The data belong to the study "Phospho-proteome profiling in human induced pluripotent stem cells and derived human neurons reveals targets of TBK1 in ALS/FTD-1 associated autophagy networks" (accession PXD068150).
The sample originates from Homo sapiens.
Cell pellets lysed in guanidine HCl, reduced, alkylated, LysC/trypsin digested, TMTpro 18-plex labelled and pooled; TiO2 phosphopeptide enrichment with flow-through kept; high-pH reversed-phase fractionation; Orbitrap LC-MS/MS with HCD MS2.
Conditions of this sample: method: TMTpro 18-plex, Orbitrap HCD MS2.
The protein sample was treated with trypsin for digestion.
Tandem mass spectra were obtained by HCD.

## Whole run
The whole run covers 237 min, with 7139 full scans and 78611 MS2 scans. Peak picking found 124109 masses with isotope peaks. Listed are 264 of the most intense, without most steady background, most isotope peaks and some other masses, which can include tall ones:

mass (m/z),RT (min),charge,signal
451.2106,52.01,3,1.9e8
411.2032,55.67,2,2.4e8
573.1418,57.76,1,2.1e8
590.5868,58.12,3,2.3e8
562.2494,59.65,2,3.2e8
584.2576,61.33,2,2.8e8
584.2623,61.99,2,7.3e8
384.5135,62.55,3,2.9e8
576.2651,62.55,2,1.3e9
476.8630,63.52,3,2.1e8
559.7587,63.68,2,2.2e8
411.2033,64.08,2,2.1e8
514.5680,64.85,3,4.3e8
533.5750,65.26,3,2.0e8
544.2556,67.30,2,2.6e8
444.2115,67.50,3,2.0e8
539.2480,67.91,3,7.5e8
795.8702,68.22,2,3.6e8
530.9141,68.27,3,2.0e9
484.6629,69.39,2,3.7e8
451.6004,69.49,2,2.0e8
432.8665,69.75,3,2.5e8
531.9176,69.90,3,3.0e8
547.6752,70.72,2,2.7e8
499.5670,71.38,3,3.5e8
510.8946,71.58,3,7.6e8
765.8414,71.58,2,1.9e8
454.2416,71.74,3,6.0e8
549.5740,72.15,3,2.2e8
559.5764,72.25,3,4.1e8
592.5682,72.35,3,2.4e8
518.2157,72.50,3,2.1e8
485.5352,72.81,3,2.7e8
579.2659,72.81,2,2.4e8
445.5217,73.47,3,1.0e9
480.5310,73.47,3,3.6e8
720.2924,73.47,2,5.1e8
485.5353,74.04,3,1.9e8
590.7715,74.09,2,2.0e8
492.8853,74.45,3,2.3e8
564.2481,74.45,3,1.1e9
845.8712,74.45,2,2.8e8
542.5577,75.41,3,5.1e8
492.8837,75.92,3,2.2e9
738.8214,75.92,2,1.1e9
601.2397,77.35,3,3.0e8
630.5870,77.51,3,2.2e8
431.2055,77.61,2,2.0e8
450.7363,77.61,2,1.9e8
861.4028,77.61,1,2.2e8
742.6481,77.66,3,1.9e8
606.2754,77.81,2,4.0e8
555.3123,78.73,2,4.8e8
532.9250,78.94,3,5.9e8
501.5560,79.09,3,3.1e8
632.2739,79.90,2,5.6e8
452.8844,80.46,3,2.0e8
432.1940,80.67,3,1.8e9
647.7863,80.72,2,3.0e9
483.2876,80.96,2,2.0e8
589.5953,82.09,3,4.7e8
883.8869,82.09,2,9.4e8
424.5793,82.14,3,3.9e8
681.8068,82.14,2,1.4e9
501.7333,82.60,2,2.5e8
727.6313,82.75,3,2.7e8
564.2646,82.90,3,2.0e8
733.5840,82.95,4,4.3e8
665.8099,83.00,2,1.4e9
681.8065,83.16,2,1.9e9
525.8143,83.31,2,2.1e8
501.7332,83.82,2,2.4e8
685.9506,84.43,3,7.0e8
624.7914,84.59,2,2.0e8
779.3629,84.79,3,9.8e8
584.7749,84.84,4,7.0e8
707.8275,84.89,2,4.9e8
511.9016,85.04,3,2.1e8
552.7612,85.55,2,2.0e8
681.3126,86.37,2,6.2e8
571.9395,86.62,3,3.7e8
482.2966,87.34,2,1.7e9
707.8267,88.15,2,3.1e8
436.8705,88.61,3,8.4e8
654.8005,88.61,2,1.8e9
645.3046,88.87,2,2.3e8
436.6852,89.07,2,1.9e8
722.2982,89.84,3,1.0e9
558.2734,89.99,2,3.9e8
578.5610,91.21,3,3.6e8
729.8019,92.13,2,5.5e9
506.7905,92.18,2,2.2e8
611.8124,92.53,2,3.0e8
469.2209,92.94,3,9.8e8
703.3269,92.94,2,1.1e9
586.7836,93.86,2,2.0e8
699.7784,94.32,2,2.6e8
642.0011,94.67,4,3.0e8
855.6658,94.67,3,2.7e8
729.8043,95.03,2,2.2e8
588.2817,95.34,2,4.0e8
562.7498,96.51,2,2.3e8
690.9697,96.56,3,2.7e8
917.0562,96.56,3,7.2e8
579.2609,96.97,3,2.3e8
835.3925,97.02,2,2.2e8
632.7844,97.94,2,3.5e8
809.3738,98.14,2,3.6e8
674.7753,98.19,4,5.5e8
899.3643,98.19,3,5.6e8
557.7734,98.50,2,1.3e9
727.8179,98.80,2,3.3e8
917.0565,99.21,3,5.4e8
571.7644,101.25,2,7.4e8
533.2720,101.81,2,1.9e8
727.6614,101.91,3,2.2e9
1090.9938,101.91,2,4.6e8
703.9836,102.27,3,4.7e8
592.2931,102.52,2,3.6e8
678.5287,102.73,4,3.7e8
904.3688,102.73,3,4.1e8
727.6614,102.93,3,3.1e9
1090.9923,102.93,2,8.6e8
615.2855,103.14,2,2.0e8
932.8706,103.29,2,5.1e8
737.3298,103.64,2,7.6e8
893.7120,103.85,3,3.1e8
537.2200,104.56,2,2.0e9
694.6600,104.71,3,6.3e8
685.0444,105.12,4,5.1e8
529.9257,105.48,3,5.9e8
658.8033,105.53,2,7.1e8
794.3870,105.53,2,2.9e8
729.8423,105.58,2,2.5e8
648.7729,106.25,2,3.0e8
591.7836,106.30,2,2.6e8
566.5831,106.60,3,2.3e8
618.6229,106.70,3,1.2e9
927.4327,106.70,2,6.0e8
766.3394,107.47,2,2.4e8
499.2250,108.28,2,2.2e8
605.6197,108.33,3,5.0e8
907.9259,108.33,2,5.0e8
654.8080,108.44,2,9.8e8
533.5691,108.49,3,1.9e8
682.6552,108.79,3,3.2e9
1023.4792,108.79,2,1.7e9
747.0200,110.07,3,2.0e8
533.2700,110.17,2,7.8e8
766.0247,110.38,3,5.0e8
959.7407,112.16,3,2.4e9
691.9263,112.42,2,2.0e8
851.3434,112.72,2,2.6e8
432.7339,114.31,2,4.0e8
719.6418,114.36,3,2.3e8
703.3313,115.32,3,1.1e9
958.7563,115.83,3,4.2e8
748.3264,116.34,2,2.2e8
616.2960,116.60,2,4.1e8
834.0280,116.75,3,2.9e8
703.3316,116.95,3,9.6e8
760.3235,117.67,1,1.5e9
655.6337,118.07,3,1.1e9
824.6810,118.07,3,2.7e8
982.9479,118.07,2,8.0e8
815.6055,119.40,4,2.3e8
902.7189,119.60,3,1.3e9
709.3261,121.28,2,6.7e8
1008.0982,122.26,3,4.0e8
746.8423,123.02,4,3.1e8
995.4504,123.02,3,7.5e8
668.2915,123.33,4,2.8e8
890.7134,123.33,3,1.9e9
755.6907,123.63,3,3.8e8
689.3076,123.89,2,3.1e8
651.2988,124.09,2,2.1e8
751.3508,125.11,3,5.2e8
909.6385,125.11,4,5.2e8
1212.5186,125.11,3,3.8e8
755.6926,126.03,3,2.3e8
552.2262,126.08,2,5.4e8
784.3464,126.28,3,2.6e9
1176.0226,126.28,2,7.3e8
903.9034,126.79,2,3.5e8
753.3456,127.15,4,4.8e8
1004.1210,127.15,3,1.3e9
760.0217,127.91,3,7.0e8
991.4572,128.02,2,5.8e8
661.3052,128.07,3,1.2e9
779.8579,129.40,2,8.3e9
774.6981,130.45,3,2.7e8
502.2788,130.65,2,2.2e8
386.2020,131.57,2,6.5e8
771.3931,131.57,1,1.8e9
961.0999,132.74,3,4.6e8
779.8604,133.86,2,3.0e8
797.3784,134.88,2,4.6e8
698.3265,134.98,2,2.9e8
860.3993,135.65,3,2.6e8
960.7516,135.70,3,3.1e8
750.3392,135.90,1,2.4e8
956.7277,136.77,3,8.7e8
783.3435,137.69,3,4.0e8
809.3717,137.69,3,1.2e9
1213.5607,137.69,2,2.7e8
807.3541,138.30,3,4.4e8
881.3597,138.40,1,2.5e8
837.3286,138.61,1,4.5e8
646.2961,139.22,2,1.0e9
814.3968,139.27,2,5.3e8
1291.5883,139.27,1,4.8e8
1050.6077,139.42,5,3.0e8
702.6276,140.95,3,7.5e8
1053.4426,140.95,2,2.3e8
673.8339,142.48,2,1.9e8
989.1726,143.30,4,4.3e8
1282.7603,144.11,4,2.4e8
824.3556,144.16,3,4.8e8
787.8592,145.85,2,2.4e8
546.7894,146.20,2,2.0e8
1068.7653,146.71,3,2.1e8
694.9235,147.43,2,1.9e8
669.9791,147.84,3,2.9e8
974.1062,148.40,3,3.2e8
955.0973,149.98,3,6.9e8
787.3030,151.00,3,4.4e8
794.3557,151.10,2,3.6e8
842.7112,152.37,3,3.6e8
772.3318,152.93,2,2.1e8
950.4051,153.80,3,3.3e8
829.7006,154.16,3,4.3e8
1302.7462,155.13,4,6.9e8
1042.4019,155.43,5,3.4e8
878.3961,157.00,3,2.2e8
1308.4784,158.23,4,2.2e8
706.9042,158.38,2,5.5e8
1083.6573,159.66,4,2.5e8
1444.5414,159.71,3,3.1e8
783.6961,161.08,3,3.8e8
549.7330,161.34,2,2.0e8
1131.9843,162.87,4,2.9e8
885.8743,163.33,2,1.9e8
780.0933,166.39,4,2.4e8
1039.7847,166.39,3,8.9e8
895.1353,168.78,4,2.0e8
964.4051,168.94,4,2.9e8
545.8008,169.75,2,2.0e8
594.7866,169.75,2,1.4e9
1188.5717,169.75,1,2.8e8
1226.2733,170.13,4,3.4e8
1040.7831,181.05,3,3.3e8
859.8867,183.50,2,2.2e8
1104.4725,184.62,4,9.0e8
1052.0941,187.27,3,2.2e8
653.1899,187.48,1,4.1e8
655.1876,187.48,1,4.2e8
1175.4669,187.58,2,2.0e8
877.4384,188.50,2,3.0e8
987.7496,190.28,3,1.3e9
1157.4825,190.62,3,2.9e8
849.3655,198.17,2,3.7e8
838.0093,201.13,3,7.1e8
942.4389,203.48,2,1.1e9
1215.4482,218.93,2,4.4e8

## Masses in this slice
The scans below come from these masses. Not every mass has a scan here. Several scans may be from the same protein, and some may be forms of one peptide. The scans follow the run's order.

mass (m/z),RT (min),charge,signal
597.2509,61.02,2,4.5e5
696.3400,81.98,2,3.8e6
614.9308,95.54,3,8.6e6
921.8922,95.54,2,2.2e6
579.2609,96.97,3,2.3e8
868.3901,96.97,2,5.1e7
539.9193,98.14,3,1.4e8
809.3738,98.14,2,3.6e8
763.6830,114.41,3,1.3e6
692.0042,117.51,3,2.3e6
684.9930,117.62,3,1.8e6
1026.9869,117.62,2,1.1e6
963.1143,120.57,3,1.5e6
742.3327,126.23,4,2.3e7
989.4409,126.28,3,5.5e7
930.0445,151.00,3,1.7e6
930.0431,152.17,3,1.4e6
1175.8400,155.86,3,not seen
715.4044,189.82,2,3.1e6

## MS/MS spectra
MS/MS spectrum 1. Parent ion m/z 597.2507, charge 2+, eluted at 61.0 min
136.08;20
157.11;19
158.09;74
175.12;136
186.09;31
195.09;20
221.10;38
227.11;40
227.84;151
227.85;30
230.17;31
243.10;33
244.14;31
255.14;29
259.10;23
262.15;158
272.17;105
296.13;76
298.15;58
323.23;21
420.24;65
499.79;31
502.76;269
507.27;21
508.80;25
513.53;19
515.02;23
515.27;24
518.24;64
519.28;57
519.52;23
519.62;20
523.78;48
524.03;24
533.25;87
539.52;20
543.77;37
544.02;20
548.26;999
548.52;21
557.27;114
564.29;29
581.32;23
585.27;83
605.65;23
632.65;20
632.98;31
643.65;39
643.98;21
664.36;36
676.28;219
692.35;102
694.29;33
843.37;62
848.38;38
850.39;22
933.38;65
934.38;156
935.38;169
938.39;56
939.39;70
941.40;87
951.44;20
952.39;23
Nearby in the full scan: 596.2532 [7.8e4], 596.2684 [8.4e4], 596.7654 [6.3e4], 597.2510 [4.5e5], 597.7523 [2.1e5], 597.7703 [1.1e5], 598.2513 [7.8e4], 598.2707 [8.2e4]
Annotation:
m/z 175.12: y1 +R
m/z 420.24: b1 +[+304.2071]-D
m/z 507.27: b2 +S
m/z 564.29: b3 +G
m/z 692.35: b4 +Q
m/z 157.11: y1-H2O
m/z 158.09: y1-NH3
m/z 244.14: y2-H3PO4
m/z 676.28: y6-H3PO4
m/z 664.36: a4
m/z 548.26: precursor-H3PO4^2
Proposed peptides:
1. [+304.2071]-DSGQC[+57.0215]S[+79.9663]R (prob. 0.80)
2. another sequence or form (prob. 0.20)
Protein: Rap guanine nucleotide exchange factor 1 (RAPGEF1, Q13905), if the peptide is right

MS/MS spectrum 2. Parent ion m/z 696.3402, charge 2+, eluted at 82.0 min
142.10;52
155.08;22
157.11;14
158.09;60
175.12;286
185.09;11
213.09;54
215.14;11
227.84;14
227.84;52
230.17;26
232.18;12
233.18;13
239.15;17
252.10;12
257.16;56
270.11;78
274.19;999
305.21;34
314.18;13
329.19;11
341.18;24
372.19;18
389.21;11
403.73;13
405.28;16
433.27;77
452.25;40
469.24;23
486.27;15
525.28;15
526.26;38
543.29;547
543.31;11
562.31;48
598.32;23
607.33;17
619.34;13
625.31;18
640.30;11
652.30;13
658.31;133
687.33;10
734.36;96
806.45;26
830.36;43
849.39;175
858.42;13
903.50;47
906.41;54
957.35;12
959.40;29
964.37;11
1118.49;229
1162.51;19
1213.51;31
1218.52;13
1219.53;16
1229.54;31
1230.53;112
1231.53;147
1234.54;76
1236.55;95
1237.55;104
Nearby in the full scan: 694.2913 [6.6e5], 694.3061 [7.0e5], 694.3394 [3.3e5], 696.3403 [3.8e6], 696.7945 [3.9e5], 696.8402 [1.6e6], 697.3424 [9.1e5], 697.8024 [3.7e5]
Annotation:
m/z 175.12: y1 +R
m/z 274.19: y2 +V
m/z 389.21: y3 +D
m/z 486.27: y4 +P
m/z 543.29: y5 +G
m/z 658.31: y6 +D
m/z 830.36: y8 +GD
m/z 959.40: y9 +E
m/z 433.27: b1 +[+304.2071]-Q
m/z 562.31: b2 +E
m/z 619.34: b3 +G
m/z 734.36: b4 +D
m/z 849.39: b5 +D
m/z 906.41: b6 +G
m/z 1118.49: b8 +PD
m/z 157.11: y1-H2O
m/z 158.09: y1-NH3
m/z 257.16: y2-NH3
m/z 372.19: y3-NH3
m/z 469.24: y4-NH3
m/z 525.28: y5-H2O
m/z 526.26: y5-NH3
m/z 640.30: y6-H2O
m/z 405.28: a1
m/z 687.33: precursor-H2O^2
m/z 155.08: internal GP
m/z 185.09: internal PD-CO
m/z 213.09: internal PD
m/z 270.11: internal DGP
m/z 305.21: intact tag
Proposed peptides:
1. [+304.2071]-QEGDDGPDVR (prob. 0.99)
Protein: Rap guanine nucleotide exchange factor 1 (RAPGEF1, Q13905)

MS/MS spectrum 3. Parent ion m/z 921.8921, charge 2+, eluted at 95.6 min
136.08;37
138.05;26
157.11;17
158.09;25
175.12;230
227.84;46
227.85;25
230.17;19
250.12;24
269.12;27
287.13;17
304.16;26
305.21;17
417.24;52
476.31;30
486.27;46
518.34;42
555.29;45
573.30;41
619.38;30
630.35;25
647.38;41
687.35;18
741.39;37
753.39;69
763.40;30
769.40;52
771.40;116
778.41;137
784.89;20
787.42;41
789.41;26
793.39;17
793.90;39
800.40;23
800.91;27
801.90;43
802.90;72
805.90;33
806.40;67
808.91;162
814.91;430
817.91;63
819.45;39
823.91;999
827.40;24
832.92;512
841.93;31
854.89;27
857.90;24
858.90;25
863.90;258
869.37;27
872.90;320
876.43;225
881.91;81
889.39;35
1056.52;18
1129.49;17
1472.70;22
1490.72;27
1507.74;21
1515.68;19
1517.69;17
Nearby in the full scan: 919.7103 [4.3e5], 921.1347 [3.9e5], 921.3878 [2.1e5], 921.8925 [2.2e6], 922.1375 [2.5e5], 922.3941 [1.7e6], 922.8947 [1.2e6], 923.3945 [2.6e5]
Annotation:
m/z 175.12: y1 +R
m/z 304.16: y2 +E
m/z 417.24: y3 +L
m/z 869.37: y7
m/z 518.34: b2 +[+304.2071]-GR
m/z 647.38: b3 +E
m/z 157.11: y1-H2O
m/z 158.09: y1-NH3
m/z 287.13: y2-NH3
m/z 486.27: y4-H3PO4
m/z 573.30: y5-H3PO4
m/z 771.40: y7-H3PO4
m/z 630.35: b3-NH3
m/z 876.43: b5-H3PO4
m/z 619.38: a3
m/z 872.90: precursor-H3PO4^2
m/z 305.21: intact tag
Proposed peptides:
1. [+304.2071]-GREC[+57.0215]S[+79.9663]PTSS[+79.9663]LER (prob. 0.85)
2. [+304.2071]-GREC[+57.0215]S[+79.9663]PTS[+79.9663]SLER (prob. 0.10)
Protein: PHD and RING finger domain-containing protein 1 (PHRF1, Q9P1Y6)

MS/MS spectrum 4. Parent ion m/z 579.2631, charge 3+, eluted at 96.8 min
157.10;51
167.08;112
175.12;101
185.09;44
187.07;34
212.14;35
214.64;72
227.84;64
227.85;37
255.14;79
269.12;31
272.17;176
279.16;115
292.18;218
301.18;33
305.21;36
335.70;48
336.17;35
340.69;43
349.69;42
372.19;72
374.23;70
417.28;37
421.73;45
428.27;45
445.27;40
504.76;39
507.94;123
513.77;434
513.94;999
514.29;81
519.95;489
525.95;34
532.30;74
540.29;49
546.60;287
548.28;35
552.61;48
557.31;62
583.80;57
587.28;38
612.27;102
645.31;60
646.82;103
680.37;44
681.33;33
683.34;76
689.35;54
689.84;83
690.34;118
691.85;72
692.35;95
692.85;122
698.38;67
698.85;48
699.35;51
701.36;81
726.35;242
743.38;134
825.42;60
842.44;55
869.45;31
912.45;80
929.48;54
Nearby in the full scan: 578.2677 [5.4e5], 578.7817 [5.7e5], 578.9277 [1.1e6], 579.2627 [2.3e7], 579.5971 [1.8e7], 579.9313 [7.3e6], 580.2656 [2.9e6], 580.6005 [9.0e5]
Annotation:
m/z 175.12: y1 +R
m/z 272.17: y2 +P
m/z 428.27: y3 +R
m/z 214.64: y3^2
m/z 557.31: y4 +E
m/z 279.16: y4^2
m/z 743.38: y6 +GE
m/z 372.19: y6^2
m/z 842.44: y7 +V
m/z 421.73: y7^2
m/z 929.48: y8 +S
m/z 513.77: y9^2 +P
m/z 255.14: y2-NH3
m/z 540.29: y4-NH3
m/z 726.35: y6-NH3
m/z 825.42: y7-NH3
m/z 912.45: y8-NH3
m/z 504.76: y9-H2O^2
m/z 548.28: y10-H3PO4^2
m/z 583.80: y11-H3PO4^2
m/z 445.27: b2-H3PO4
m/z 612.27: b3-H3PO4
m/z 546.60: precursor-H3PO4^3
m/z 305.21: intact tag
Proposed peptides:
1. [+304.2071]-S[+79.9663]AS[+79.9663]PSVGEERPR (prob. 0.98)
Protein: PHD and RING finger domain-containing protein 1 (PHRF1, Q9P1Y6)

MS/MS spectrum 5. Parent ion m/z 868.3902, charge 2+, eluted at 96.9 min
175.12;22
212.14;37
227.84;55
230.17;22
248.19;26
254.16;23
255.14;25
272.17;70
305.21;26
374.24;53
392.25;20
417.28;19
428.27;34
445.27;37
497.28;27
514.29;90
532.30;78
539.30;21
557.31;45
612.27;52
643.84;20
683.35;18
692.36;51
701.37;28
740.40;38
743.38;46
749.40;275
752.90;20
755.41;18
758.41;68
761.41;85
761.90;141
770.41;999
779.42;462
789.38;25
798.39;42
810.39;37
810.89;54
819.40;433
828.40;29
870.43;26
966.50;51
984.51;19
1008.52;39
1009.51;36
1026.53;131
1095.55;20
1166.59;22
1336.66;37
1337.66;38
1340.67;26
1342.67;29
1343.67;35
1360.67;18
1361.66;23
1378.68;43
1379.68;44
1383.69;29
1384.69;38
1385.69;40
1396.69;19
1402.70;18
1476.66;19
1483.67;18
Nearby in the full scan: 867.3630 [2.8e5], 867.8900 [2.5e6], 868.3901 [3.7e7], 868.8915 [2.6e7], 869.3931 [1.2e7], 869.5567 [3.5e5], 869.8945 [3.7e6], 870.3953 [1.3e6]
The same neutral mass as scan 4, at another charge and at about the same time. Recurring here: that scan's y1, y2, y3, y4 and y6.
Annotation:
m/z 175.12: y1 +R
m/z 272.17: y2 +P
m/z 428.27: y3 +R
m/z 557.31: y4 +E
m/z 743.38: y6 +GE
m/z 1026.53: y9 +PSV
m/z 254.16: y2-H2O
m/z 255.14: y2-NH3
m/z 539.30: y4-H2O
m/z 1008.52: y9-H2O
m/z 1009.51: y9-NH3
m/z 1095.55: y10-H3PO4
m/z 1166.59: y11-H3PO4
m/z 445.27: b2-H3PO4
m/z 612.27: b3-H3PO4
m/z 819.40: precursor-H3PO4^2
m/z 305.21: intact tag
Proposed peptides:
1. [+304.2071]-S[+79.9663]AS[+79.9663]PSVGEERPR (prob. 0.98)
Protein: PHD and RING finger domain-containing protein 1 (PHRF1, Q9P1Y6)

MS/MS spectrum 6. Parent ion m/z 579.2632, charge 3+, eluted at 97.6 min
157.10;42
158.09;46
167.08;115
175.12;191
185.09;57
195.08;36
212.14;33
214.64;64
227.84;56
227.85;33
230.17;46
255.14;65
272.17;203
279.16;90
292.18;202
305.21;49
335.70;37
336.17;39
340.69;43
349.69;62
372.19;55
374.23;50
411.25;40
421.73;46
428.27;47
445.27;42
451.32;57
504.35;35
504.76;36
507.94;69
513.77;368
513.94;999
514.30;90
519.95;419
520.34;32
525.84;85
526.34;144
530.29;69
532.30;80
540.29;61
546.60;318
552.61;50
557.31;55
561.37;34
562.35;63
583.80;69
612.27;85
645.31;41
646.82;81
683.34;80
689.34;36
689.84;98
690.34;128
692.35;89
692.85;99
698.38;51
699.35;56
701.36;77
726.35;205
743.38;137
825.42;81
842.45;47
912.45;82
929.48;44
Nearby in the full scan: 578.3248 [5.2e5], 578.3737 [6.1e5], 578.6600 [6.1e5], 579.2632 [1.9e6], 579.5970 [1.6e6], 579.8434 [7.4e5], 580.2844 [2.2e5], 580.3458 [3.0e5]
Same precursor as scan 4. Shared peaks include that scan's y4, y4^2, y6, y6^2, y7, y7^2, y8 and y9^2.
Annotation:
m/z 175.12: y1 +R
m/z 272.17: y2 +P
m/z 428.27: y3 +R
m/z 214.64: y3^2
m/z 557.31: y4 +E
m/z 279.16: y4^2
m/z 743.38: y6 +GE
m/z 372.19: y6^2
m/z 842.45: y7 +V
m/z 421.73: y7^2
m/z 929.48: y8 +S
m/z 513.77: y9^2 +P
m/z 158.09: y1-NH3
m/z 255.14: y2-NH3
m/z 411.25: y3-NH3
m/z 540.29: y4-NH3
m/z 726.35: y6-NH3
m/z 825.42: y7-NH3
m/z 912.45: y8-NH3
m/z 504.76: y9-H2O^2
m/z 583.80: y11-H3PO4^2
m/z 445.27: b2-H3PO4
m/z 612.27: b3-H3PO4
m/z 546.60: precursor-H3PO4^3
m/z 305.21: intact tag
Proposed peptides:
1. [+304.2071]-S[+79.9663]AS[+79.9663]PSVGEERPR (prob. 0.98)
Protein: PHD and RING finger domain-containing protein 1 (PHRF1, Q9P1Y6)

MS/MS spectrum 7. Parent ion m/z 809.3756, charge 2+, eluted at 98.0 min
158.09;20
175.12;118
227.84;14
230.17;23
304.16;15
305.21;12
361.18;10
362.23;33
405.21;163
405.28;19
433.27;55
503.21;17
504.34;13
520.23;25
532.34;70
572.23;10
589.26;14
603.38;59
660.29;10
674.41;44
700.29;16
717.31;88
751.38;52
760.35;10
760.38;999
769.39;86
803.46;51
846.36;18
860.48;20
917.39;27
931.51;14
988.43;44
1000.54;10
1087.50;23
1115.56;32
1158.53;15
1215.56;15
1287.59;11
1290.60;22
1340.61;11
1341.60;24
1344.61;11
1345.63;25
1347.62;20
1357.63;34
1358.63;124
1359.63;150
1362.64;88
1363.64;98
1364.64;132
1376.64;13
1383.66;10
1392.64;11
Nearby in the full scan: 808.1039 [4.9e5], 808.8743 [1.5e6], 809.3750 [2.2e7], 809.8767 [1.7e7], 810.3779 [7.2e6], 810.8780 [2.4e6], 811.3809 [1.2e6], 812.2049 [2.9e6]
Annotation:
m/z 175.12: y1 +R
m/z 304.16: y2 +E
m/z 405.21: y3 +T
m/z 520.23: y4 +D
m/z 362.23: b1 +[+304.2071]-G
m/z 433.27: b2 +A
m/z 532.34: b3 +V
m/z 603.38: b4 +A
m/z 674.41: b5 +A
m/z 803.46: b6 +E
m/z 860.48: b7 +G
m/z 931.51: b8 +A
m/z 158.09: y1-NH3
m/z 503.21: y4-NH3
m/z 589.26: y5-H3PO4
m/z 660.29: y6-H3PO4
m/z 717.31: y7-H3PO4
m/z 846.36: y8-H3PO4
m/z 917.39: y9-H3PO4
m/z 988.43: y10-H3PO4
m/z 1087.50: y11-H3PO4
m/z 1158.53: y12-H3PO4
m/z 1000.54: b9-H3PO4
m/z 1115.56: b10-H3PO4
m/z 405.28: a2
m/z 504.34: a3
m/z 760.38: precursor-H3PO4^2
m/z 305.21: intact tag
Proposed peptides:
1. [+304.2071]-GAVAAEGAS[+79.9663]DTER (prob. 0.99)
Protein: PHD and RING finger domain-containing protein 1 (PHRF1, Q9P1Y6)

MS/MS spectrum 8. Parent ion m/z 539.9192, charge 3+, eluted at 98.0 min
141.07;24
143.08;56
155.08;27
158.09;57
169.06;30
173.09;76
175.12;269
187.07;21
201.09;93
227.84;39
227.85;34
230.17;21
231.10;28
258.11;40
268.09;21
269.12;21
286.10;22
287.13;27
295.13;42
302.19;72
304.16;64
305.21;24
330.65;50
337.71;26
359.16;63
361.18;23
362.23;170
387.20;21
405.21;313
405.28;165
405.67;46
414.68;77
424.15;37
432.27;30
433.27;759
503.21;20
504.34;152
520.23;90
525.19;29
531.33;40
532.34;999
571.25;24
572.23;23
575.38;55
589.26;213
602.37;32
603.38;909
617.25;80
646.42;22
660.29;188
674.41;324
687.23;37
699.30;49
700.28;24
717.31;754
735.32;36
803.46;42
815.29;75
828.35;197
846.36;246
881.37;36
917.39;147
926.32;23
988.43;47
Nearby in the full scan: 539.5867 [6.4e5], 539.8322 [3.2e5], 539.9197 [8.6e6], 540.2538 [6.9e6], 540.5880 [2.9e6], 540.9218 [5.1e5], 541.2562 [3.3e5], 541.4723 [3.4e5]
The same neutral mass as scan 7, at another charge and at about the same time. Recurring here: that scan's b3, b4, b5, b6, y1, y2, y3 and y4.
Annotation:
m/z 175.12: y1 +R
m/z 304.16: y2 +E
m/z 405.21: y3 +T
m/z 520.23: y4 +D
m/z 687.23: y5 +S[+79.9663]
m/z 815.29: y7 +GA
m/z 362.23: b1 +[+304.2071]-G
m/z 433.27: b2 +A
m/z 532.34: b3 +V
m/z 603.38: b4 +A
m/z 674.41: b5 +A
m/z 803.46: b6 +E
m/z 158.09: y1-NH3
m/z 287.13: y2-NH3
m/z 387.20: y3-H2O
m/z 503.21: y4-NH3
m/z 589.26: y5-H3PO4
m/z 295.13: y5-H3PO4^2
m/z 660.29: y6-H3PO4
m/z 330.65: y6-H3PO4^2
m/z 717.31: y7-H3PO4
m/z 359.16: y7-H3PO4^2
m/z 846.36: y8-H3PO4
m/z 926.32: y8-H2O
m/z 917.39: y9-H3PO4
m/z 988.43: y10-H3PO4
m/z 405.28: a2
m/z 504.34: a3
m/z 575.38: a4
m/z 646.42: a5
m/z 143.08: internal AA
m/z 169.06: internal EG-H2O
m/z 173.09: internal AE-CO
m/z 187.07: internal EG
m/z 201.09: internal AE
m/z 231.10: internal TE
m/z 258.11: internal AEG
m/z 305.21: intact tag
Proposed peptides:
1. [+304.2071]-GAVAAEGAS[+79.9663]DTER (prob. 0.99)
Protein: PHD and RING finger domain-containing protein 1 (PHRF1, Q9P1Y6)

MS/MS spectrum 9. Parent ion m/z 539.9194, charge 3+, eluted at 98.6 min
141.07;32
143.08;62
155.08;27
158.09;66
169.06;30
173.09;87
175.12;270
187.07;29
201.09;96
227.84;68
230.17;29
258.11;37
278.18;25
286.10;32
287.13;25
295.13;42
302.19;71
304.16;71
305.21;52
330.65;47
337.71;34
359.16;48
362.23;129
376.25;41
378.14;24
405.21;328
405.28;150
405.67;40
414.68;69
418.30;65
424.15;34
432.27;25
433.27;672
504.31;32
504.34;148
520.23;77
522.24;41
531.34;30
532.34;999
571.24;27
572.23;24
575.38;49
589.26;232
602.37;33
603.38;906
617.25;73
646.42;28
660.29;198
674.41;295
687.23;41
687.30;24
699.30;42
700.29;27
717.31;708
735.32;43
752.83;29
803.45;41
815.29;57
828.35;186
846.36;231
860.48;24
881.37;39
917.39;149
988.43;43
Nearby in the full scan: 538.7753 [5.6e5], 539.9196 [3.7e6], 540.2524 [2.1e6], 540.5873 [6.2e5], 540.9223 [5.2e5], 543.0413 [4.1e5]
The same neutral mass as scan 7, in a different charge state. The peaks in common include that scan's b4, b5, b6, b7, y1, y2, y3 and y4.
Annotation:
m/z 175.12: y1 +R
m/z 304.16: y2 +E
m/z 405.21: y3 +T
m/z 520.23: y4 +D
m/z 687.23: y5 +S[+79.9663]
m/z 815.29: y7 +GA
m/z 362.23: b1 +[+304.2071]-G
m/z 433.27: b2 +A
m/z 532.34: b3 +V
m/z 603.38: b4 +A
m/z 674.41: b5 +A
m/z 803.45: b6 +E
m/z 860.48: b7 +G
m/z 158.09: y1-NH3
m/z 287.13: y2-NH3
m/z 589.26: y5-H3PO4
m/z 295.13: y5-H3PO4^2
m/z 660.29: y6-H3PO4
m/z 330.65: y6-H3PO4^2
m/z 717.31: y7-H3PO4
m/z 359.16: y7-H3PO4^2
m/z 846.36: y8-H3PO4
m/z 917.39: y9-H3PO4
m/z 988.43: y10-H3PO4
m/z 405.28: a2
m/z 504.34: a3
m/z 575.38: a4
m/z 646.42: a5
m/z 143.08: internal AA
m/z 169.06: internal EG-H2O
m/z 173.09: internal AE-CO
m/z 187.07: internal EG
m/z 201.09: internal AE
m/z 258.11: internal AEG
m/z 305.21: intact tag
Proposed peptides:
1. [+304.2071]-GAVAAEGAS[+79.9663]DTER (prob. 0.99)
Protein: PHD and RING finger domain-containing protein 1 (PHRF1, Q9P1Y6)

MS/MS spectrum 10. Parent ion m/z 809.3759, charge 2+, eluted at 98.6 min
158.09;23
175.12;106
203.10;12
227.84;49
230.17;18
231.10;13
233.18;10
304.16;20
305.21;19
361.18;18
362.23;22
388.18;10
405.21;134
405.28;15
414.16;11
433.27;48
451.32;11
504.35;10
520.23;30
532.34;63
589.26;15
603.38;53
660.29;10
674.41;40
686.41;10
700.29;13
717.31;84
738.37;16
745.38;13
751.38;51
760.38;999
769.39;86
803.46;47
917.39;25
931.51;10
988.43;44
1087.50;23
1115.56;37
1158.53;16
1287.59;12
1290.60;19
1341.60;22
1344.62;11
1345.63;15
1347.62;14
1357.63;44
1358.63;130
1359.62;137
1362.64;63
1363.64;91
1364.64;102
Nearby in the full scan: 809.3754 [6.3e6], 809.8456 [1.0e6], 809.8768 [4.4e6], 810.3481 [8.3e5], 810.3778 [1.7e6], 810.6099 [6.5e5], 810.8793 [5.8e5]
The same precursor as scan 7. The peaks in common include scan 7's b4, b5, b6, b8, y1, y2, y3 and y4.
Annotation:
m/z 175.12: y1 +R
m/z 304.16: y2 +E
m/z 405.21: y3 +T
m/z 520.23: y4 +D
m/z 362.23: b1 +[+304.2071]-G
m/z 433.27: b2 +A
m/z 532.34: b3 +V
m/z 603.38: b4 +A
m/z 674.41: b5 +A
m/z 803.46: b6 +E
m/z 931.51: b8 +GA
m/z 158.09: y1-NH3
m/z 388.18: y3-NH3
m/z 589.26: y5-H3PO4
m/z 660.29: y6-H3PO4
m/z 717.31: y7-H3PO4
m/z 917.39: y9-H3PO4
m/z 988.43: y10-H3PO4
m/z 1087.50: y11-H3PO4
m/z 1158.53: y12-H3PO4
m/z 1115.56: b10-H3PO4
m/z 405.28: a2
m/z 504.35: a3
m/z 760.38: precursor-H3PO4^2
m/z 203.10: internal TE-CO
m/z 231.10: internal TE
m/z 305.21: intact tag
Proposed peptides:
1. [+304.2071]-GAVAAEGAS[+79.9663]DTER (prob. 0.99)
Protein: PHD and RING finger domain-containing protein 1 (PHRF1, Q9P1Y6)

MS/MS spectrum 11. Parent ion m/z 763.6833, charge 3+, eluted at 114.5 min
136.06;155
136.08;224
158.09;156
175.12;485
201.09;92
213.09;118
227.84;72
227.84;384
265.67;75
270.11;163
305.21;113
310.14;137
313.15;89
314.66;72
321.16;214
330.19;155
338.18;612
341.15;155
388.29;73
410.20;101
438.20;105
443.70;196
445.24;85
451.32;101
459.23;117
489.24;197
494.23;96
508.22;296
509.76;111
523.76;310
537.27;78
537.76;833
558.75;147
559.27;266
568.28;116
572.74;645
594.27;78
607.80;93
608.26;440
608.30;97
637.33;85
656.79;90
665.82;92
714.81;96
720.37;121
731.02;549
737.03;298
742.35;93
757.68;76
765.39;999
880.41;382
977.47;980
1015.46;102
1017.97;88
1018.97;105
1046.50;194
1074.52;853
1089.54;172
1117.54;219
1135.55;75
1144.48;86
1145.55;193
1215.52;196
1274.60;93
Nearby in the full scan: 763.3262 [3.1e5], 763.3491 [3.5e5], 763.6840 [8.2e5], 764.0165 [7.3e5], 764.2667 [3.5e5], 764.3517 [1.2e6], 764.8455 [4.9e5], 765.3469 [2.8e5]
Annotation:
m/z 175.12: y1 +R
m/z 338.18: y2 +Y
m/z 637.33: y5 +VAE
m/z 765.39: y7 +GA
m/z 880.41: y8 +D
m/z 977.47: y9 +P
m/z 489.24: y9^2
m/z 1074.52: y10 +P
m/z 537.76: y10^2
m/z 1145.55: y11 +A
m/z 1274.60: y12 +E
m/z 314.66: b2^2 +[+304.2071]-RS[+79.9663]
m/z 443.70: b4^2 +EE
m/z 508.22: b5^2 +E
m/z 1144.48: b6 +E
m/z 572.74: b6^2
m/z 1215.52: b7 +A
m/z 608.26: b7^2
m/z 656.79: b8^2 +P
m/z 158.09: y1-NH3
m/z 321.16: y2-NH3
m/z 265.67: b2-H3PO4^2
m/z 330.19: b3-H3PO4^2
m/z 459.23: b5-H3PO4^2
m/z 1046.50: b6-H3PO4
m/z 523.76: b6-H3PO4^2
m/z 1117.54: b7-H3PO4
m/z 559.27: b7-H3PO4^2
m/z 607.80: b8-H3PO4^2
m/z 742.35: b11-H3PO4^2
m/z 731.02: precursor-H3PO4^3
m/z 757.68: precursor-H2O^3
m/z 201.09: internal EA
m/z 213.09: internal PD
m/z 270.11: internal PDG
m/z 310.14: internal PPD
m/z 341.15: internal PDGA
m/z 438.20: internal PPDGA
m/z 537.27: internal PPDGAV
m/z 136.08: imm Y
m/z 305.21: intact tag
m/z 608.30: b8-H3PO4^2 13C
Proposed peptides:
1. [+304.2071]-RS[+79.9663]EEEEAPPDGAVAEYR (prob. 0.99)
Protein: Spliceosome-associated protein CWC27 homolog (CWC27, Q6UX04)

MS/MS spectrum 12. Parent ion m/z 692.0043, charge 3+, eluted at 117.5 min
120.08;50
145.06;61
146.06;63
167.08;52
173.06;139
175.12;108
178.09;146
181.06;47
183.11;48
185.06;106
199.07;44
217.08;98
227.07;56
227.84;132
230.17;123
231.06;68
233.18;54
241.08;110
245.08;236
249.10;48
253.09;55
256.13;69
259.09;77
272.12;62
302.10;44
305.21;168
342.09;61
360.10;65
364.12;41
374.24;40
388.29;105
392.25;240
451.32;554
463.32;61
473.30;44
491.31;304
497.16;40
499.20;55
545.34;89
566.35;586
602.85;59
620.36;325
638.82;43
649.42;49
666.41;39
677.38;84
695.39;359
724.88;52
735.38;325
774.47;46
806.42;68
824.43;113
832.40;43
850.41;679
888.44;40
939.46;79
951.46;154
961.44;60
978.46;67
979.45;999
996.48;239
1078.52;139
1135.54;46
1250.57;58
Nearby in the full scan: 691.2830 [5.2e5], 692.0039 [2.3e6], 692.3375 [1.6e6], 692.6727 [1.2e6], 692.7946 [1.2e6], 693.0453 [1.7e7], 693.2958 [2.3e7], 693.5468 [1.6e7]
Annotation:
m/z 451.32: y1 +K[+304.2071]
m/z 566.35: y2 +D
m/z 695.39: y3 +E
m/z 824.43: y4 +E
m/z 939.46: y5 +D
m/z 996.48: y6 +G
m/z 392.25: b1 +[+304.2071]-S
m/z 491.31: b2 +V
m/z 620.36: b3 +E
m/z 735.38: b4 +D
m/z 850.41: b5 +D
m/z 979.45: b6 +E
m/z 1078.52: b7 +V
m/z 1135.54: b8 +G
m/z 1250.57: b9 +D
m/z 677.38: y3-H2O
m/z 806.42: y4-H2O
m/z 978.46: y6-H2O
m/z 473.30: b2-H2O
m/z 832.40: b5-H2O
m/z 961.44: b6-H2O
m/z 463.32: a2
m/z 951.46: a6
m/z 145.06: internal GD-CO
m/z 173.06: internal GD
m/z 217.08: internal ED-CO
m/z 227.07: internal ED-H2O
m/z 231.06: internal DD
m/z 241.08: internal EE-H2O
m/z 245.08: internal ED
m/z 259.09: internal EE
m/z 272.12: internal VGD
m/z 302.10: internal GDE
m/z 342.09: internal EDD-H2O
m/z 360.10: internal EDD
m/z 305.21: intact tag
Proposed peptides:
1. [+304.2071]-SVEDDEVGDEEDK[+304.2071] (prob. 0.99)
Protein: Bridge-like lipid transfer protein family member 2 (BLTP2, Q14667)

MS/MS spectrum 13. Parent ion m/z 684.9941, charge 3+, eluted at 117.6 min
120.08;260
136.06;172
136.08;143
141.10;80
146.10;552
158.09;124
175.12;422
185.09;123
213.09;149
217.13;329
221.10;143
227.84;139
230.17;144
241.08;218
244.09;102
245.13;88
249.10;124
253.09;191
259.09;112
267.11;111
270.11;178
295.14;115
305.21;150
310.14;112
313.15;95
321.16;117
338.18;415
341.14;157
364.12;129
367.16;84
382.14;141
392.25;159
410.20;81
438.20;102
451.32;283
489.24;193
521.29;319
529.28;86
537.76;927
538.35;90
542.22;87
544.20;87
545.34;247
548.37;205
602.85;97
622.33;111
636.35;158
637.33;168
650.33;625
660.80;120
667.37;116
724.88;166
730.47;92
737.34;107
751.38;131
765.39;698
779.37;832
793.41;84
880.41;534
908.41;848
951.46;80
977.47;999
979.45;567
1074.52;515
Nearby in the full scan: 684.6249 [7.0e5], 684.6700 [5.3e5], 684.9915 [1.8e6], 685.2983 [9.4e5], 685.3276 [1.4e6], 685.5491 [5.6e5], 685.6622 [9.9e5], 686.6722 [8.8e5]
Compared with scan 11, this peptide measures about 236.07 Da lighter. Recurring here: scan 11's y2, y5, y7, y8, y9, y9^2, y10 and y10^2. Moved by the same mass: that scan's b6 to 908.41 (b5 here), b7 to 979.45 (b6 here).
Annotation:
m/z 175.12: y1 +R
m/z 338.18: y2 +Y
m/z 637.33: y5 +VAE
m/z 765.39: y7 +GA
m/z 880.41: y8 +D
m/z 977.47: y9 +P
m/z 489.24: y9^2
m/z 1074.52: y10 +P
m/z 537.76: y10^2
m/z 392.25: b1 +[+304.2071]-S
m/z 521.29: b2 +E
m/z 650.33: b3 +E
m/z 779.37: b4 +E
m/z 908.41: b5 +E
m/z 979.45: b6 +A
m/z 158.09: y1-NH3
m/z 321.16: y2-NH3
m/z 622.33: a3
m/z 751.38: a4
m/z 951.46: a6
m/z 185.09: internal PD-CO
m/z 213.09: internal PD
m/z 241.08: internal EE-H2O
m/z 244.09: internal DGA
m/z 259.09: internal EE
m/z 270.11: internal PDG
m/z 310.14: internal PPD
m/z 341.14: internal PDGA
m/z 367.16: internal PPDG
m/z 438.20: internal PPDGA
m/z 136.08: imm Y
m/z 305.21: intact tag
Proposed peptides:
1. [+304.2071]-SEEEEAPPDGAVAEYR (prob. 0.99)
Protein: Spliceosome-associated protein CWC27 homolog (CWC27, Q6UX04)

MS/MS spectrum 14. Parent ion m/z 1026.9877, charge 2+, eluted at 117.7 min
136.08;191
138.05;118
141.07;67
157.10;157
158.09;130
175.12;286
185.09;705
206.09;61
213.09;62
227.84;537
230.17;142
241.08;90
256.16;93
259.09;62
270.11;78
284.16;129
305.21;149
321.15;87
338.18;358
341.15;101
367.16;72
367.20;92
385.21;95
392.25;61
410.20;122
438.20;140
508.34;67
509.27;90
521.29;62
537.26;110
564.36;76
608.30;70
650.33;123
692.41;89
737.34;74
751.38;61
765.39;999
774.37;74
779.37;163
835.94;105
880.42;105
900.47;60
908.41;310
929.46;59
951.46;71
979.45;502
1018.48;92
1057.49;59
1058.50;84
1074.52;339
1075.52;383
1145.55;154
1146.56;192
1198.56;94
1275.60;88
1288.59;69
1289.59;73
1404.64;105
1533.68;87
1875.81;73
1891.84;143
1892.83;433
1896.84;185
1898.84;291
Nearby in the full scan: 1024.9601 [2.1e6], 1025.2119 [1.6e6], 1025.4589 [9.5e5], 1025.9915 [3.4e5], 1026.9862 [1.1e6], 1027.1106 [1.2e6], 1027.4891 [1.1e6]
Same neutral mass as scan 13, in a different charge state and at about the same time. Recurring here: that scan's b4, b5, b6, y1, y2, y7, y8 and y10.
Annotation:
m/z 175.12: y1 +R
m/z 338.18: y2 +Y
m/z 765.39: y7
m/z 880.42: y8 +D
m/z 1074.52: y10 +PP
m/z 1145.55: y11 +A
m/z 392.25: b1 +[+304.2071]-S
m/z 521.29: b2 +E
m/z 650.33: b3 +E
m/z 779.37: b4 +E
m/z 908.41: b5 +E
m/z 979.45: b6 +A
m/z 1288.59: b9 +PPD
m/z 158.09: y1-NH3
m/z 321.15: y2-NH3
m/z 1057.49: y10-NH3
m/z 1058.50: b7-H2O
m/z 751.38: a4
m/z 951.46: a6
m/z 1018.48: precursor-NH3^2
m/z 185.09: internal PD-CO
m/z 213.09: internal PD
m/z 241.08: internal EE-H2O
m/z 259.09: internal EE
m/z 270.11: internal PDG
m/z 341.15: internal PDGA
m/z 367.16: internal PPDG
m/z 438.20: internal PPDGA
m/z 537.26: internal PPDGAV
m/z 136.08: imm Y
m/z 305.21: intact tag
m/z 1075.52: y10 13C
m/z 1146.56: y11 13C
m/z 1289.59: b9 13C
Proposed peptides:
1. [+304.2071]-SEEEEAPPDGAVAEYR (prob. 0.99)
Protein: Spliceosome-associated protein CWC27 homolog (CWC27, Q6UX04)

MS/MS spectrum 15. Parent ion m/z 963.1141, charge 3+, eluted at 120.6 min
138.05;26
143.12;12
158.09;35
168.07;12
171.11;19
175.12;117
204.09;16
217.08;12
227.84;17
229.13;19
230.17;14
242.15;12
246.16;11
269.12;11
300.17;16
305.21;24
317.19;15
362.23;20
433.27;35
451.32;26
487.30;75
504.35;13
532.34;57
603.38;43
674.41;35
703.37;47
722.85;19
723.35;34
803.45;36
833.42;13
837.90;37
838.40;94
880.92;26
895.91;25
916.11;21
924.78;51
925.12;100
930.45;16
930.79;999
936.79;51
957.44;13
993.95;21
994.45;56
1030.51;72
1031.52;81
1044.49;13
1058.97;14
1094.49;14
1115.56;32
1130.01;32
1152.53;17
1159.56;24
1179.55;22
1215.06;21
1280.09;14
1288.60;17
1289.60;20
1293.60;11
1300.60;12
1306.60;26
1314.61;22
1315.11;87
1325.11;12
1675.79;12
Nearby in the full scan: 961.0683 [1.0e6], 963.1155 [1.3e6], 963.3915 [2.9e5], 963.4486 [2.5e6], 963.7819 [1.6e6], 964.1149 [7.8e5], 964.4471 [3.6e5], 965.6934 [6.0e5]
Relative to scan 10, this peptide measures about 1269.58 Da heavier. The peaks in common include scan 10's b1, b2, b3, b4, b5, b6 and y1.
Annotation:
m/z 175.12: y1 +R
m/z 246.16: y2 +A
m/z 317.19: y3 +A
m/z 487.30: y5 +GL
m/z 703.37: y7 +SQ[+0.9840]
m/z 1030.51: y10 +PTE
m/z 1159.56: y11 +E
m/z 1288.60: y12 +E
m/z 722.85: y13^2 +R
m/z 362.23: b1 +[+304.2071]-G
m/z 433.27: b2 +A
m/z 532.34: b3 +V
m/z 603.38: b4 +A
m/z 674.41: b5 +A
m/z 803.45: b6 +E
m/z 158.09: y1-NH3
m/z 229.13: y2-NH3
m/z 300.17: y3-NH3
m/z 993.95: y19-H3PO4^2
m/z 1115.56: b10-H2O
m/z 504.35: a3
m/z 930.45: precursor-H3PO4^3
m/z 957.44: precursor-NH3^3
m/z 242.15: internal AVA
m/z 305.21: intact tag
m/z 1031.52: y10 13C
m/z 1289.60: y12 13C
Proposed peptides:
1. [+304.2071]-GAVAAEGASDT[+79.9663]EREEPTESQ[+0.9840]GLAAR (prob. 0.90)
Protein: PHD and RING finger domain-containing protein 1 (PHRF1, Q9P1Y6)

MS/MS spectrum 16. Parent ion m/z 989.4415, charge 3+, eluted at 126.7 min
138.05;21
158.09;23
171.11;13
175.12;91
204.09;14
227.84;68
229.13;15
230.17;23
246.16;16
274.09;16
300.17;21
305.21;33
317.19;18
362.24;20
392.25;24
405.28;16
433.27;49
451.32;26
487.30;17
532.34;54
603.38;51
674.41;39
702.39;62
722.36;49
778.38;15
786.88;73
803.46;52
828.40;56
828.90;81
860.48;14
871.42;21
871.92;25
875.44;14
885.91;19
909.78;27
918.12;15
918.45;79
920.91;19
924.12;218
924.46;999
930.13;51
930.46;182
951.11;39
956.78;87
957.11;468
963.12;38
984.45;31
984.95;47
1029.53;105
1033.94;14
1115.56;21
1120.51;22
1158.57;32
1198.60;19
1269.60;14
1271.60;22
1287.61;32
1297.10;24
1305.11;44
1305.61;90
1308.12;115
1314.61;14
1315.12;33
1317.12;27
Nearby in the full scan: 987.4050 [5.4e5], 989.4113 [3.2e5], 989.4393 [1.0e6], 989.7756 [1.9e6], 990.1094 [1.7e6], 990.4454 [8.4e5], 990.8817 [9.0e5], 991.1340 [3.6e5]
Against scan 15, this peptide measures about 78.98 Da heavier. Shared peaks include that scan's b3, b4, b5, b6, y1, y2, y3 and y5.
Annotation:
m/z 175.12: y1 +R
m/z 246.16: y2 +A
m/z 317.19: y3 +A
m/z 487.30: y5 +GL
m/z 702.39: y7 +SQ
m/z 1029.53: y10 +PTE
m/z 1158.57: y11 +E
m/z 1287.61: y12 +E
m/z 722.36: y13^2 +R
m/z 786.88: y14^2 +E
m/z 362.24: b1 +[+304.2071]-G
m/z 433.27: b2 +A
m/z 532.34: b3 +V
m/z 603.38: b4 +A
m/z 674.41: b5 +A
m/z 803.46: b6 +E
m/z 860.48: b7 +G
m/z 158.09: y1-NH3
m/z 229.13: y2-NH3
m/z 300.17: y3-NH3
m/z 1269.60: y12-H2O
m/z 828.40: y15-H3PO4^2
m/z 885.91: y16-H3PO4^2
m/z 1115.56: b10-H3PO4
m/z 405.28: a2
m/z 956.78: precursor-H3PO4^3
m/z 305.21: intact tag
m/z 828.90: y15-H3PO4^2 13C
Proposed peptides:
1. [+304.2071]-GAVAAEGAS[+79.9663]DT[+79.9663]EREEPTESQGLAAR (prob. 0.99)
Protein: PHD and RING finger domain-containing protein 1 (PHRF1, Q9P1Y6)

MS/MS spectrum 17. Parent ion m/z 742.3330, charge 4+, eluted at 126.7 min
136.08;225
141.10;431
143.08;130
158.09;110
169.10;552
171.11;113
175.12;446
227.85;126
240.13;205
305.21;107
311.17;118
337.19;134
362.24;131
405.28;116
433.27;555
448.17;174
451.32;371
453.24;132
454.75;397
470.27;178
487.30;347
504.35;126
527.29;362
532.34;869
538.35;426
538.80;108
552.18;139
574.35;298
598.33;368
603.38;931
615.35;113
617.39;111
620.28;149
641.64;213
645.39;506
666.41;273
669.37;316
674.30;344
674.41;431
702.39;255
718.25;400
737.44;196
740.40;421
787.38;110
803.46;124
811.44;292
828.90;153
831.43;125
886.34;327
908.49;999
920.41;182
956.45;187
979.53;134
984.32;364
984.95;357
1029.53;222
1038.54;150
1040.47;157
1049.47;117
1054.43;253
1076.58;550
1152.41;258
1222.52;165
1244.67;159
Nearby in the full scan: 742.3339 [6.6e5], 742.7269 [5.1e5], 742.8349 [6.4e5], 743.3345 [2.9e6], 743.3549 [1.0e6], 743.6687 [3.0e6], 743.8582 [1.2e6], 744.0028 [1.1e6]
The same neutral mass as scan 16, in a different charge state and at about the same time. Recurring here: scan 16's b3, b4, b5, b6, y1, y5, y7 and y10.
Annotation:
m/z 175.12: y1 +R
m/z 487.30: y5
m/z 615.35: y6 +Q
m/z 702.39: y7 +S
m/z 831.43: y8 +E
m/z 1029.53: y10 +PT
m/z 362.24: b1 +[+304.2071]-G
m/z 433.27: b2 +A
m/z 532.34: b3 +V
m/z 603.38: b4 +A
m/z 674.41: b5 +A
m/z 803.46: b6 +E
m/z 158.09: y1-NH3
m/z 470.27: y5-NH3
m/z 598.33: y6-NH3
m/z 920.41: b15-H3PO4^2
m/z 405.28: a2
m/z 504.35: a3
m/z 305.21: intact tag
Proposed peptides:
1. [+304.2071]-GAVAAEGAS[+79.9663]DT[+79.9663]EREEPTESQGLAAR (prob. 0.98)
Protein: PHD and RING finger domain-containing protein 1 (PHRF1, Q9P1Y6)

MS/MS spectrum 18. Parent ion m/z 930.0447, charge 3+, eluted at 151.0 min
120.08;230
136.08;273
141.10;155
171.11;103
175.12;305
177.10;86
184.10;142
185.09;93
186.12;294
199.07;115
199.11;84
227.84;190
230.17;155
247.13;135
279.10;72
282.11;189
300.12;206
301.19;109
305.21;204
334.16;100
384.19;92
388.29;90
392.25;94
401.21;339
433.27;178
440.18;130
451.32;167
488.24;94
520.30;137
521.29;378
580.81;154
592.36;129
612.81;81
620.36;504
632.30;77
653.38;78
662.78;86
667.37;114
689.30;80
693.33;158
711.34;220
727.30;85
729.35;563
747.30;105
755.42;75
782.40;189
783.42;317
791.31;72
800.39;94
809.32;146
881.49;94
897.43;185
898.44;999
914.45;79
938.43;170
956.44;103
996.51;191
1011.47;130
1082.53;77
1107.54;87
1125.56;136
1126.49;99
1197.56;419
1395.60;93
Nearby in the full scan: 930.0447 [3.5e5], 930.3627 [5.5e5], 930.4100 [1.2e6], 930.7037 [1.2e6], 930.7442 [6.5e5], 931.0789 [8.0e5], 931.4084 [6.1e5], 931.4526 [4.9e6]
Annotation:
m/z 175.12: y1 +R
m/z 401.21: y3 +PE
m/z 488.24: y4 +S
m/z 632.30: y6 +GS
m/z 729.35: y7 +P
m/z 800.39: y8 +A
m/z 392.25: b1 +[+304.2071]-S
m/z 521.29: b2 +E
m/z 620.36: b3 +V
m/z 783.42: b4 +Y
m/z 898.44: b5 +D
m/z 1082.53: b7 +PS
m/z 1197.56: b8 +D
m/z 384.19: y3-NH3
m/z 711.34: y7-H2O
m/z 956.44: y10-H3PO4
m/z 747.30: y15-H3PO4^2
m/z 592.36: a3
m/z 755.42: a4
m/z 171.11: internal PT-CO
m/z 185.09: internal PS
m/z 199.11: internal PT
m/z 279.10: internal YD
m/z 282.11: internal DPS-H2O
m/z 300.12: internal DPS
m/z 136.08: imm Y
m/z 305.21: intact tag
Proposed peptides:
1. [+304.2071]-SEVYDPSDPTGS[+79.9663]DSS[+79.9663]APGSSPER (prob. 0.35)
2. [+304.2071]-SEVYDPSDPTGS[+79.9663]DS[+79.9663]SAPGSSPER (prob. 0.30)
3. [+304.2071]-SEVYDPSDPT[+79.9663]GSDSS[+79.9663]APGSSPER (prob. 0.10)
4. [+304.2071]-SEVYDPSDPT[+79.9663]GSDS[+79.9663]SAPGSSPER (prob. 0.10)
Protein: PHD and RING finger domain-containing protein 1 (PHRF1, Q9P1Y6)

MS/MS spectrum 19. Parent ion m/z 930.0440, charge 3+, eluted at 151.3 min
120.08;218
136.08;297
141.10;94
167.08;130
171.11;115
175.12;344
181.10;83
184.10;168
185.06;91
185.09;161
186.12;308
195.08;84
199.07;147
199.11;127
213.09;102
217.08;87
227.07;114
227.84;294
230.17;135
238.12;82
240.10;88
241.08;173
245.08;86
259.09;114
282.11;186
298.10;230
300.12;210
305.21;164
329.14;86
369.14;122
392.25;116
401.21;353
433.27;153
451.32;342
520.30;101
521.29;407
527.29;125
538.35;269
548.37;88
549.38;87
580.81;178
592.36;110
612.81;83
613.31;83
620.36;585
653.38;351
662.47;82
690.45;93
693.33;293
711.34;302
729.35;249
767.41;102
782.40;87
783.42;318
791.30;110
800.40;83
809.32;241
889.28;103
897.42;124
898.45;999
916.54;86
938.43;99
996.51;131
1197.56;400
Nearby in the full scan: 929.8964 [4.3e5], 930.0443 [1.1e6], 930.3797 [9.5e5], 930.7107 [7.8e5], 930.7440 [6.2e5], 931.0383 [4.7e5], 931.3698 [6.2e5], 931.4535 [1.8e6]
Annotation:
m/z 175.12: y1 +R
m/z 401.21: y3 +PE
m/z 809.32: y7
m/z 392.25: b1 +[+304.2071]-S
m/z 521.29: b2 +E
m/z 620.36: b3 +V
m/z 783.42: b4 +Y
m/z 898.45: b5 +D
m/z 1197.56: b8 +PSD
m/z 711.34: y7-H3PO4
m/z 791.30: y7-H2O
m/z 592.36: a3
m/z 282.11: internal DPS-H2O
m/z 300.12: internal DPS
m/z 136.08: imm Y
m/z 305.21: intact tag
Proposed peptides:
1. [+304.2071]-SEVYDPSDPTGSDSS[+79.9663]APGSS[+79.9663]PER (prob. 0.30)
2. [+304.2071]-SEVYDPSDPTGSDS[+79.9663]SAPGSS[+79.9663]PER (prob. 0.30)
3. [+304.2071]-SEVYDPSDPTGS[+79.9663]DSSAPGSS[+79.9663]PER (prob. 0.05)
4. another sequence or form (prob. 0.35)
Protein: PHD and RING finger domain-containing protein 1 (PHRF1, Q9P1Y6), if the peptide is right

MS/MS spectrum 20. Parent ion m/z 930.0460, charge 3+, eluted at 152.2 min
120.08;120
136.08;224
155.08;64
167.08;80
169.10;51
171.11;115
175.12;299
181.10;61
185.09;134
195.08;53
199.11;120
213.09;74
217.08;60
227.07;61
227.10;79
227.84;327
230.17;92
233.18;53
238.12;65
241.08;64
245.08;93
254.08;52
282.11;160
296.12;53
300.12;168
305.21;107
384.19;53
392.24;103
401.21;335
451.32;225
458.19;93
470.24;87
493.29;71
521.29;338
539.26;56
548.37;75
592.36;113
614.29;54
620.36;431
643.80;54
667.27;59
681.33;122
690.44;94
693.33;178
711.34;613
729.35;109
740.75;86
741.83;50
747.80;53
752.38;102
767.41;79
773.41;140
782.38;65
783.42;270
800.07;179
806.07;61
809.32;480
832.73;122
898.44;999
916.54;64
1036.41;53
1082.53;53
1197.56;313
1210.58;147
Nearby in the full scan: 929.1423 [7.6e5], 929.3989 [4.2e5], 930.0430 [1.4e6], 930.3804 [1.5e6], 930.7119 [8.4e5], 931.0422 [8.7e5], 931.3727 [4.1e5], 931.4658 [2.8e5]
Annotation:
m/z 175.12: y1 +R
m/z 401.21: y3 +PE
m/z 809.32: y7
m/z 392.24: b1 +[+304.2071]-S
m/z 521.29: b2 +E
m/z 620.36: b3 +V
m/z 783.42: b4 +Y
m/z 898.44: b5 +D
m/z 1082.53: b7 +PS
m/z 1197.56: b8 +D
m/z 384.19: y3-NH3
m/z 470.24: y4-H3PO4
m/z 614.29: y6-H3PO4
m/z 711.34: y7-H3PO4
m/z 782.38: y8-H3PO4
m/z 1036.41: y10-H3PO4
m/z 493.29: a2
m/z 592.36: a3
m/z 155.08: internal PG
m/z 167.08: internal PS-H2O
m/z 169.10: internal AP
m/z 171.11: internal PT-CO
m/z 181.10: internal PT-H2O
m/z 185.09: internal PS
m/z 199.11: internal PT
m/z 213.09: internal DP
m/z 227.10: internal PE
m/z 282.11: internal DPS-H2O
m/z 300.12: internal DPS
m/z 458.19: internal PTGSD
m/z 136.08: imm Y
m/z 305.21: intact tag
Proposed peptides:
1. [+304.2071]-SEVYDPSDPTGSDS[+79.9663]SAPGSS[+79.9663]PER (prob. 0.50)
2. [+304.2071]-SEVYDPSDPTGSDSS[+79.9663]APGSS[+79.9663]PER (prob. 0.40)
Protein: PHD and RING finger domain-containing protein 1 (PHRF1, Q9P1Y6)

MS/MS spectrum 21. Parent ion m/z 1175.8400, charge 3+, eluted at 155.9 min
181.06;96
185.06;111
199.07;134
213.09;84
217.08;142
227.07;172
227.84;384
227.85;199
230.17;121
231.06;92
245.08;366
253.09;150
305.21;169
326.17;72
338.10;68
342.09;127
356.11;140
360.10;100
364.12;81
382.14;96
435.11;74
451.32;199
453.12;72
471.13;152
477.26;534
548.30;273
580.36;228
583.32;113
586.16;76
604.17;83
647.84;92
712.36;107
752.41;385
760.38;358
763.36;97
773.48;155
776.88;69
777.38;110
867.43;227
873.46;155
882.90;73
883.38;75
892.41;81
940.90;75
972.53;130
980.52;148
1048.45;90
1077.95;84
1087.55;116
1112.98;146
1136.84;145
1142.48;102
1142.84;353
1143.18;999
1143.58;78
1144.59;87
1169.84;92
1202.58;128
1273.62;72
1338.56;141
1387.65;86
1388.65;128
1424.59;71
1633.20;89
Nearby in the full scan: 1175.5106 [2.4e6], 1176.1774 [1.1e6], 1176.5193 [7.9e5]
Annotation:
m/z 451.32: y1 +K[+304.2071]
m/z 580.36: y2 +E
m/z 752.41: y4 +GD
m/z 867.43: y5 +D
m/z 980.52: y6 +I
m/z 1143.58: y7 +Y
m/z 1387.65: y9 +DE
m/z 477.26: b2 +[+304.2071]-GD
m/z 548.30: b3 +A
m/z 760.38: b5 +PD
m/z 873.46: b6 +L
m/z 972.53: b7 +V
m/z 1087.55: b8 +D
m/z 1202.58: b9 +D
m/z 1388.65: b11 +GE
m/z 326.17: internal PDL
m/z 364.12: internal EHD-H2O
m/z 382.14: internal EHD
m/z 305.21: intact tag
m/z 1144.59: y7 13C
Proposed peptides:
1. [+304.2071]-GDAPDLVDDGEDES[+79.9663]AEHDEYIDGDEK[+304.2071] isolated at M+2 (prob. 0.99)
Protein: Spliceosome-associated protein CWC27 homolog (CWC27, Q6UX04)

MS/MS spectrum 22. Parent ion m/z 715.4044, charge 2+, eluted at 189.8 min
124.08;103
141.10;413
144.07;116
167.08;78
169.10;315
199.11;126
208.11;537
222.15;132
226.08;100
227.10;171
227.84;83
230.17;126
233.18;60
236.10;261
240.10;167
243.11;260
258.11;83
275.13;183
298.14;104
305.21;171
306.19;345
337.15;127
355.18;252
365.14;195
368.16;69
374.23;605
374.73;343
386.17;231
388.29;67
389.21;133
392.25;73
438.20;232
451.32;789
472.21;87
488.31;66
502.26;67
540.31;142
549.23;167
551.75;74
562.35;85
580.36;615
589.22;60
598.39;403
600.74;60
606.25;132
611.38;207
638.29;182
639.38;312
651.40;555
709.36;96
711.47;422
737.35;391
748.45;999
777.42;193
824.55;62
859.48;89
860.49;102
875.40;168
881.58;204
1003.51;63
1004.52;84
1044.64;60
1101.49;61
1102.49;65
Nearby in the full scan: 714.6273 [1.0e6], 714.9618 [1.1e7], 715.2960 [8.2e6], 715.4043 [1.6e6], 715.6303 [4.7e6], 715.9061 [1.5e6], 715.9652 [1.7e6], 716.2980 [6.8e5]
Annotation:
m/z 451.32: y1 +K[+304.2071]
m/z 598.39: y2 +F
m/z 711.47: y3 +L
m/z 824.55: y4 +I
m/z 881.58: y5 +G
m/z 1044.64: y6 +Y
m/z 144.07: b1 +[+42.0106]-T
m/z 258.11: b2 +N
m/z 386.17: b3 +Q
m/z 549.23: b4 +Y
m/z 606.25: b5 +G
m/z 240.10: b2-H2O
m/z 368.16: b3-H2O
m/z 589.22: b5-NH3
m/z 305.21: intact tag
Proposed peptides:
1. [+42.0106]-TNQYGILFK[+304.2071] (prob. 0.99)
Protein: Superkiller complex protein 8 (SKIC8, Q9GZS3)

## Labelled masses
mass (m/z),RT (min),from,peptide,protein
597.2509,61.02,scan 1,[+304.2071]-DSGQC[+57.0215]S[+79.9663]R (uncertain),"RAPGEF1, if the peptide is right"
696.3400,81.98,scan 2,[+304.2071]-QEGDDGPDVR,RAPGEF1
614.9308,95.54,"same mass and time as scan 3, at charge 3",[+304.2071]-GREC[+57.0215]S[+79.9663]PTSS[+79.9663]LER (site uncertain),PHRF1
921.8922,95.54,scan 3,[+304.2071]-GREC[+57.0215]S[+79.9663]PTSS[+79.9663]LER (site uncertain),PHRF1
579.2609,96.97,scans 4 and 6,[+304.2071]-S[+79.9663]AS[+79.9663]PSVGEERPR,PHRF1
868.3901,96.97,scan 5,[+304.2071]-S[+79.9663]AS[+79.9663]PSVGEERPR,PHRF1
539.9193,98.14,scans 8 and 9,[+304.2071]-GAVAAEGAS[+79.9663]DTER,PHRF1
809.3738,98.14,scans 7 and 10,[+304.2071]-GAVAAEGAS[+79.9663]DTER,PHRF1
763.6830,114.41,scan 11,[+304.2071]-RS[+79.9663]EEEEAPPDGAVAEYR,CWC27
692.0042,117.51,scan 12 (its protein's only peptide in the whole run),[+304.2071]-SVEDDEVGDEEDK[+304.2071],BLTP2 (rests on one peptide)
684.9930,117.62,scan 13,[+304.2071]-SEEEEAPPDGAVAEYR,CWC27
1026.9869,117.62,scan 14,[+304.2071]-SEEEEAPPDGAVAEYR,CWC27
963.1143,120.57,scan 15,[+304.2071]-GAVAAEGASDT[+79.9663]EREEPTESQ[+0.9840]GLAAR,PHRF1
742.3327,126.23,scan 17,[+304.2071]-GAVAAEGAS[+79.9663]DT[+79.9663]EREEPTESQGLAAR,PHRF1
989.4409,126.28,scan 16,[+304.2071]-GAVAAEGAS[+79.9663]DT[+79.9663]EREEPTESQGLAAR,PHRF1
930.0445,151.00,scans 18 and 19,[+304.2071]-SEVYDPSDPTGS[+79.9663]DSS[+79.9663]APGSSPER (site uncertain),PHRF1
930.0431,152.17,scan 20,[+304.2071]-SEVYDPSDPTGSDS[+79.9663]SAPGSS[+79.9663]PER (site uncertain),PHRF1
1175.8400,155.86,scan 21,[+304.2071]-GDAPDLVDDGEDES[+79.9663]AEHDEYIDGDEK[+304.2071] isolated at M+2,CWC27
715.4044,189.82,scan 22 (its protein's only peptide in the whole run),[+42.0106]-TNQYGILFK[+304.2071],SKIC8 (rests on one peptide)

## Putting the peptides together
- Scans 3, 4, 5, 6, 7, 8, 9, 10, 15, 16, 17, 18 and 20: 5 peptides of PHD and RING finger domain-containing protein 1 (PHRF1, Q9P1Y6). These scans cover residues 827-849, 907-931, 1032-1043 and 1120-1131 of its 1649 residues. Scan 19 may belong here too.
- Scans 11, 13, 14 and 21: 3 peptides of Spliceosome-associated protein CWC27 homolog (CWC27, Q6UX04). These scans cover residues 253-278 and 345-361 of its 472 residues.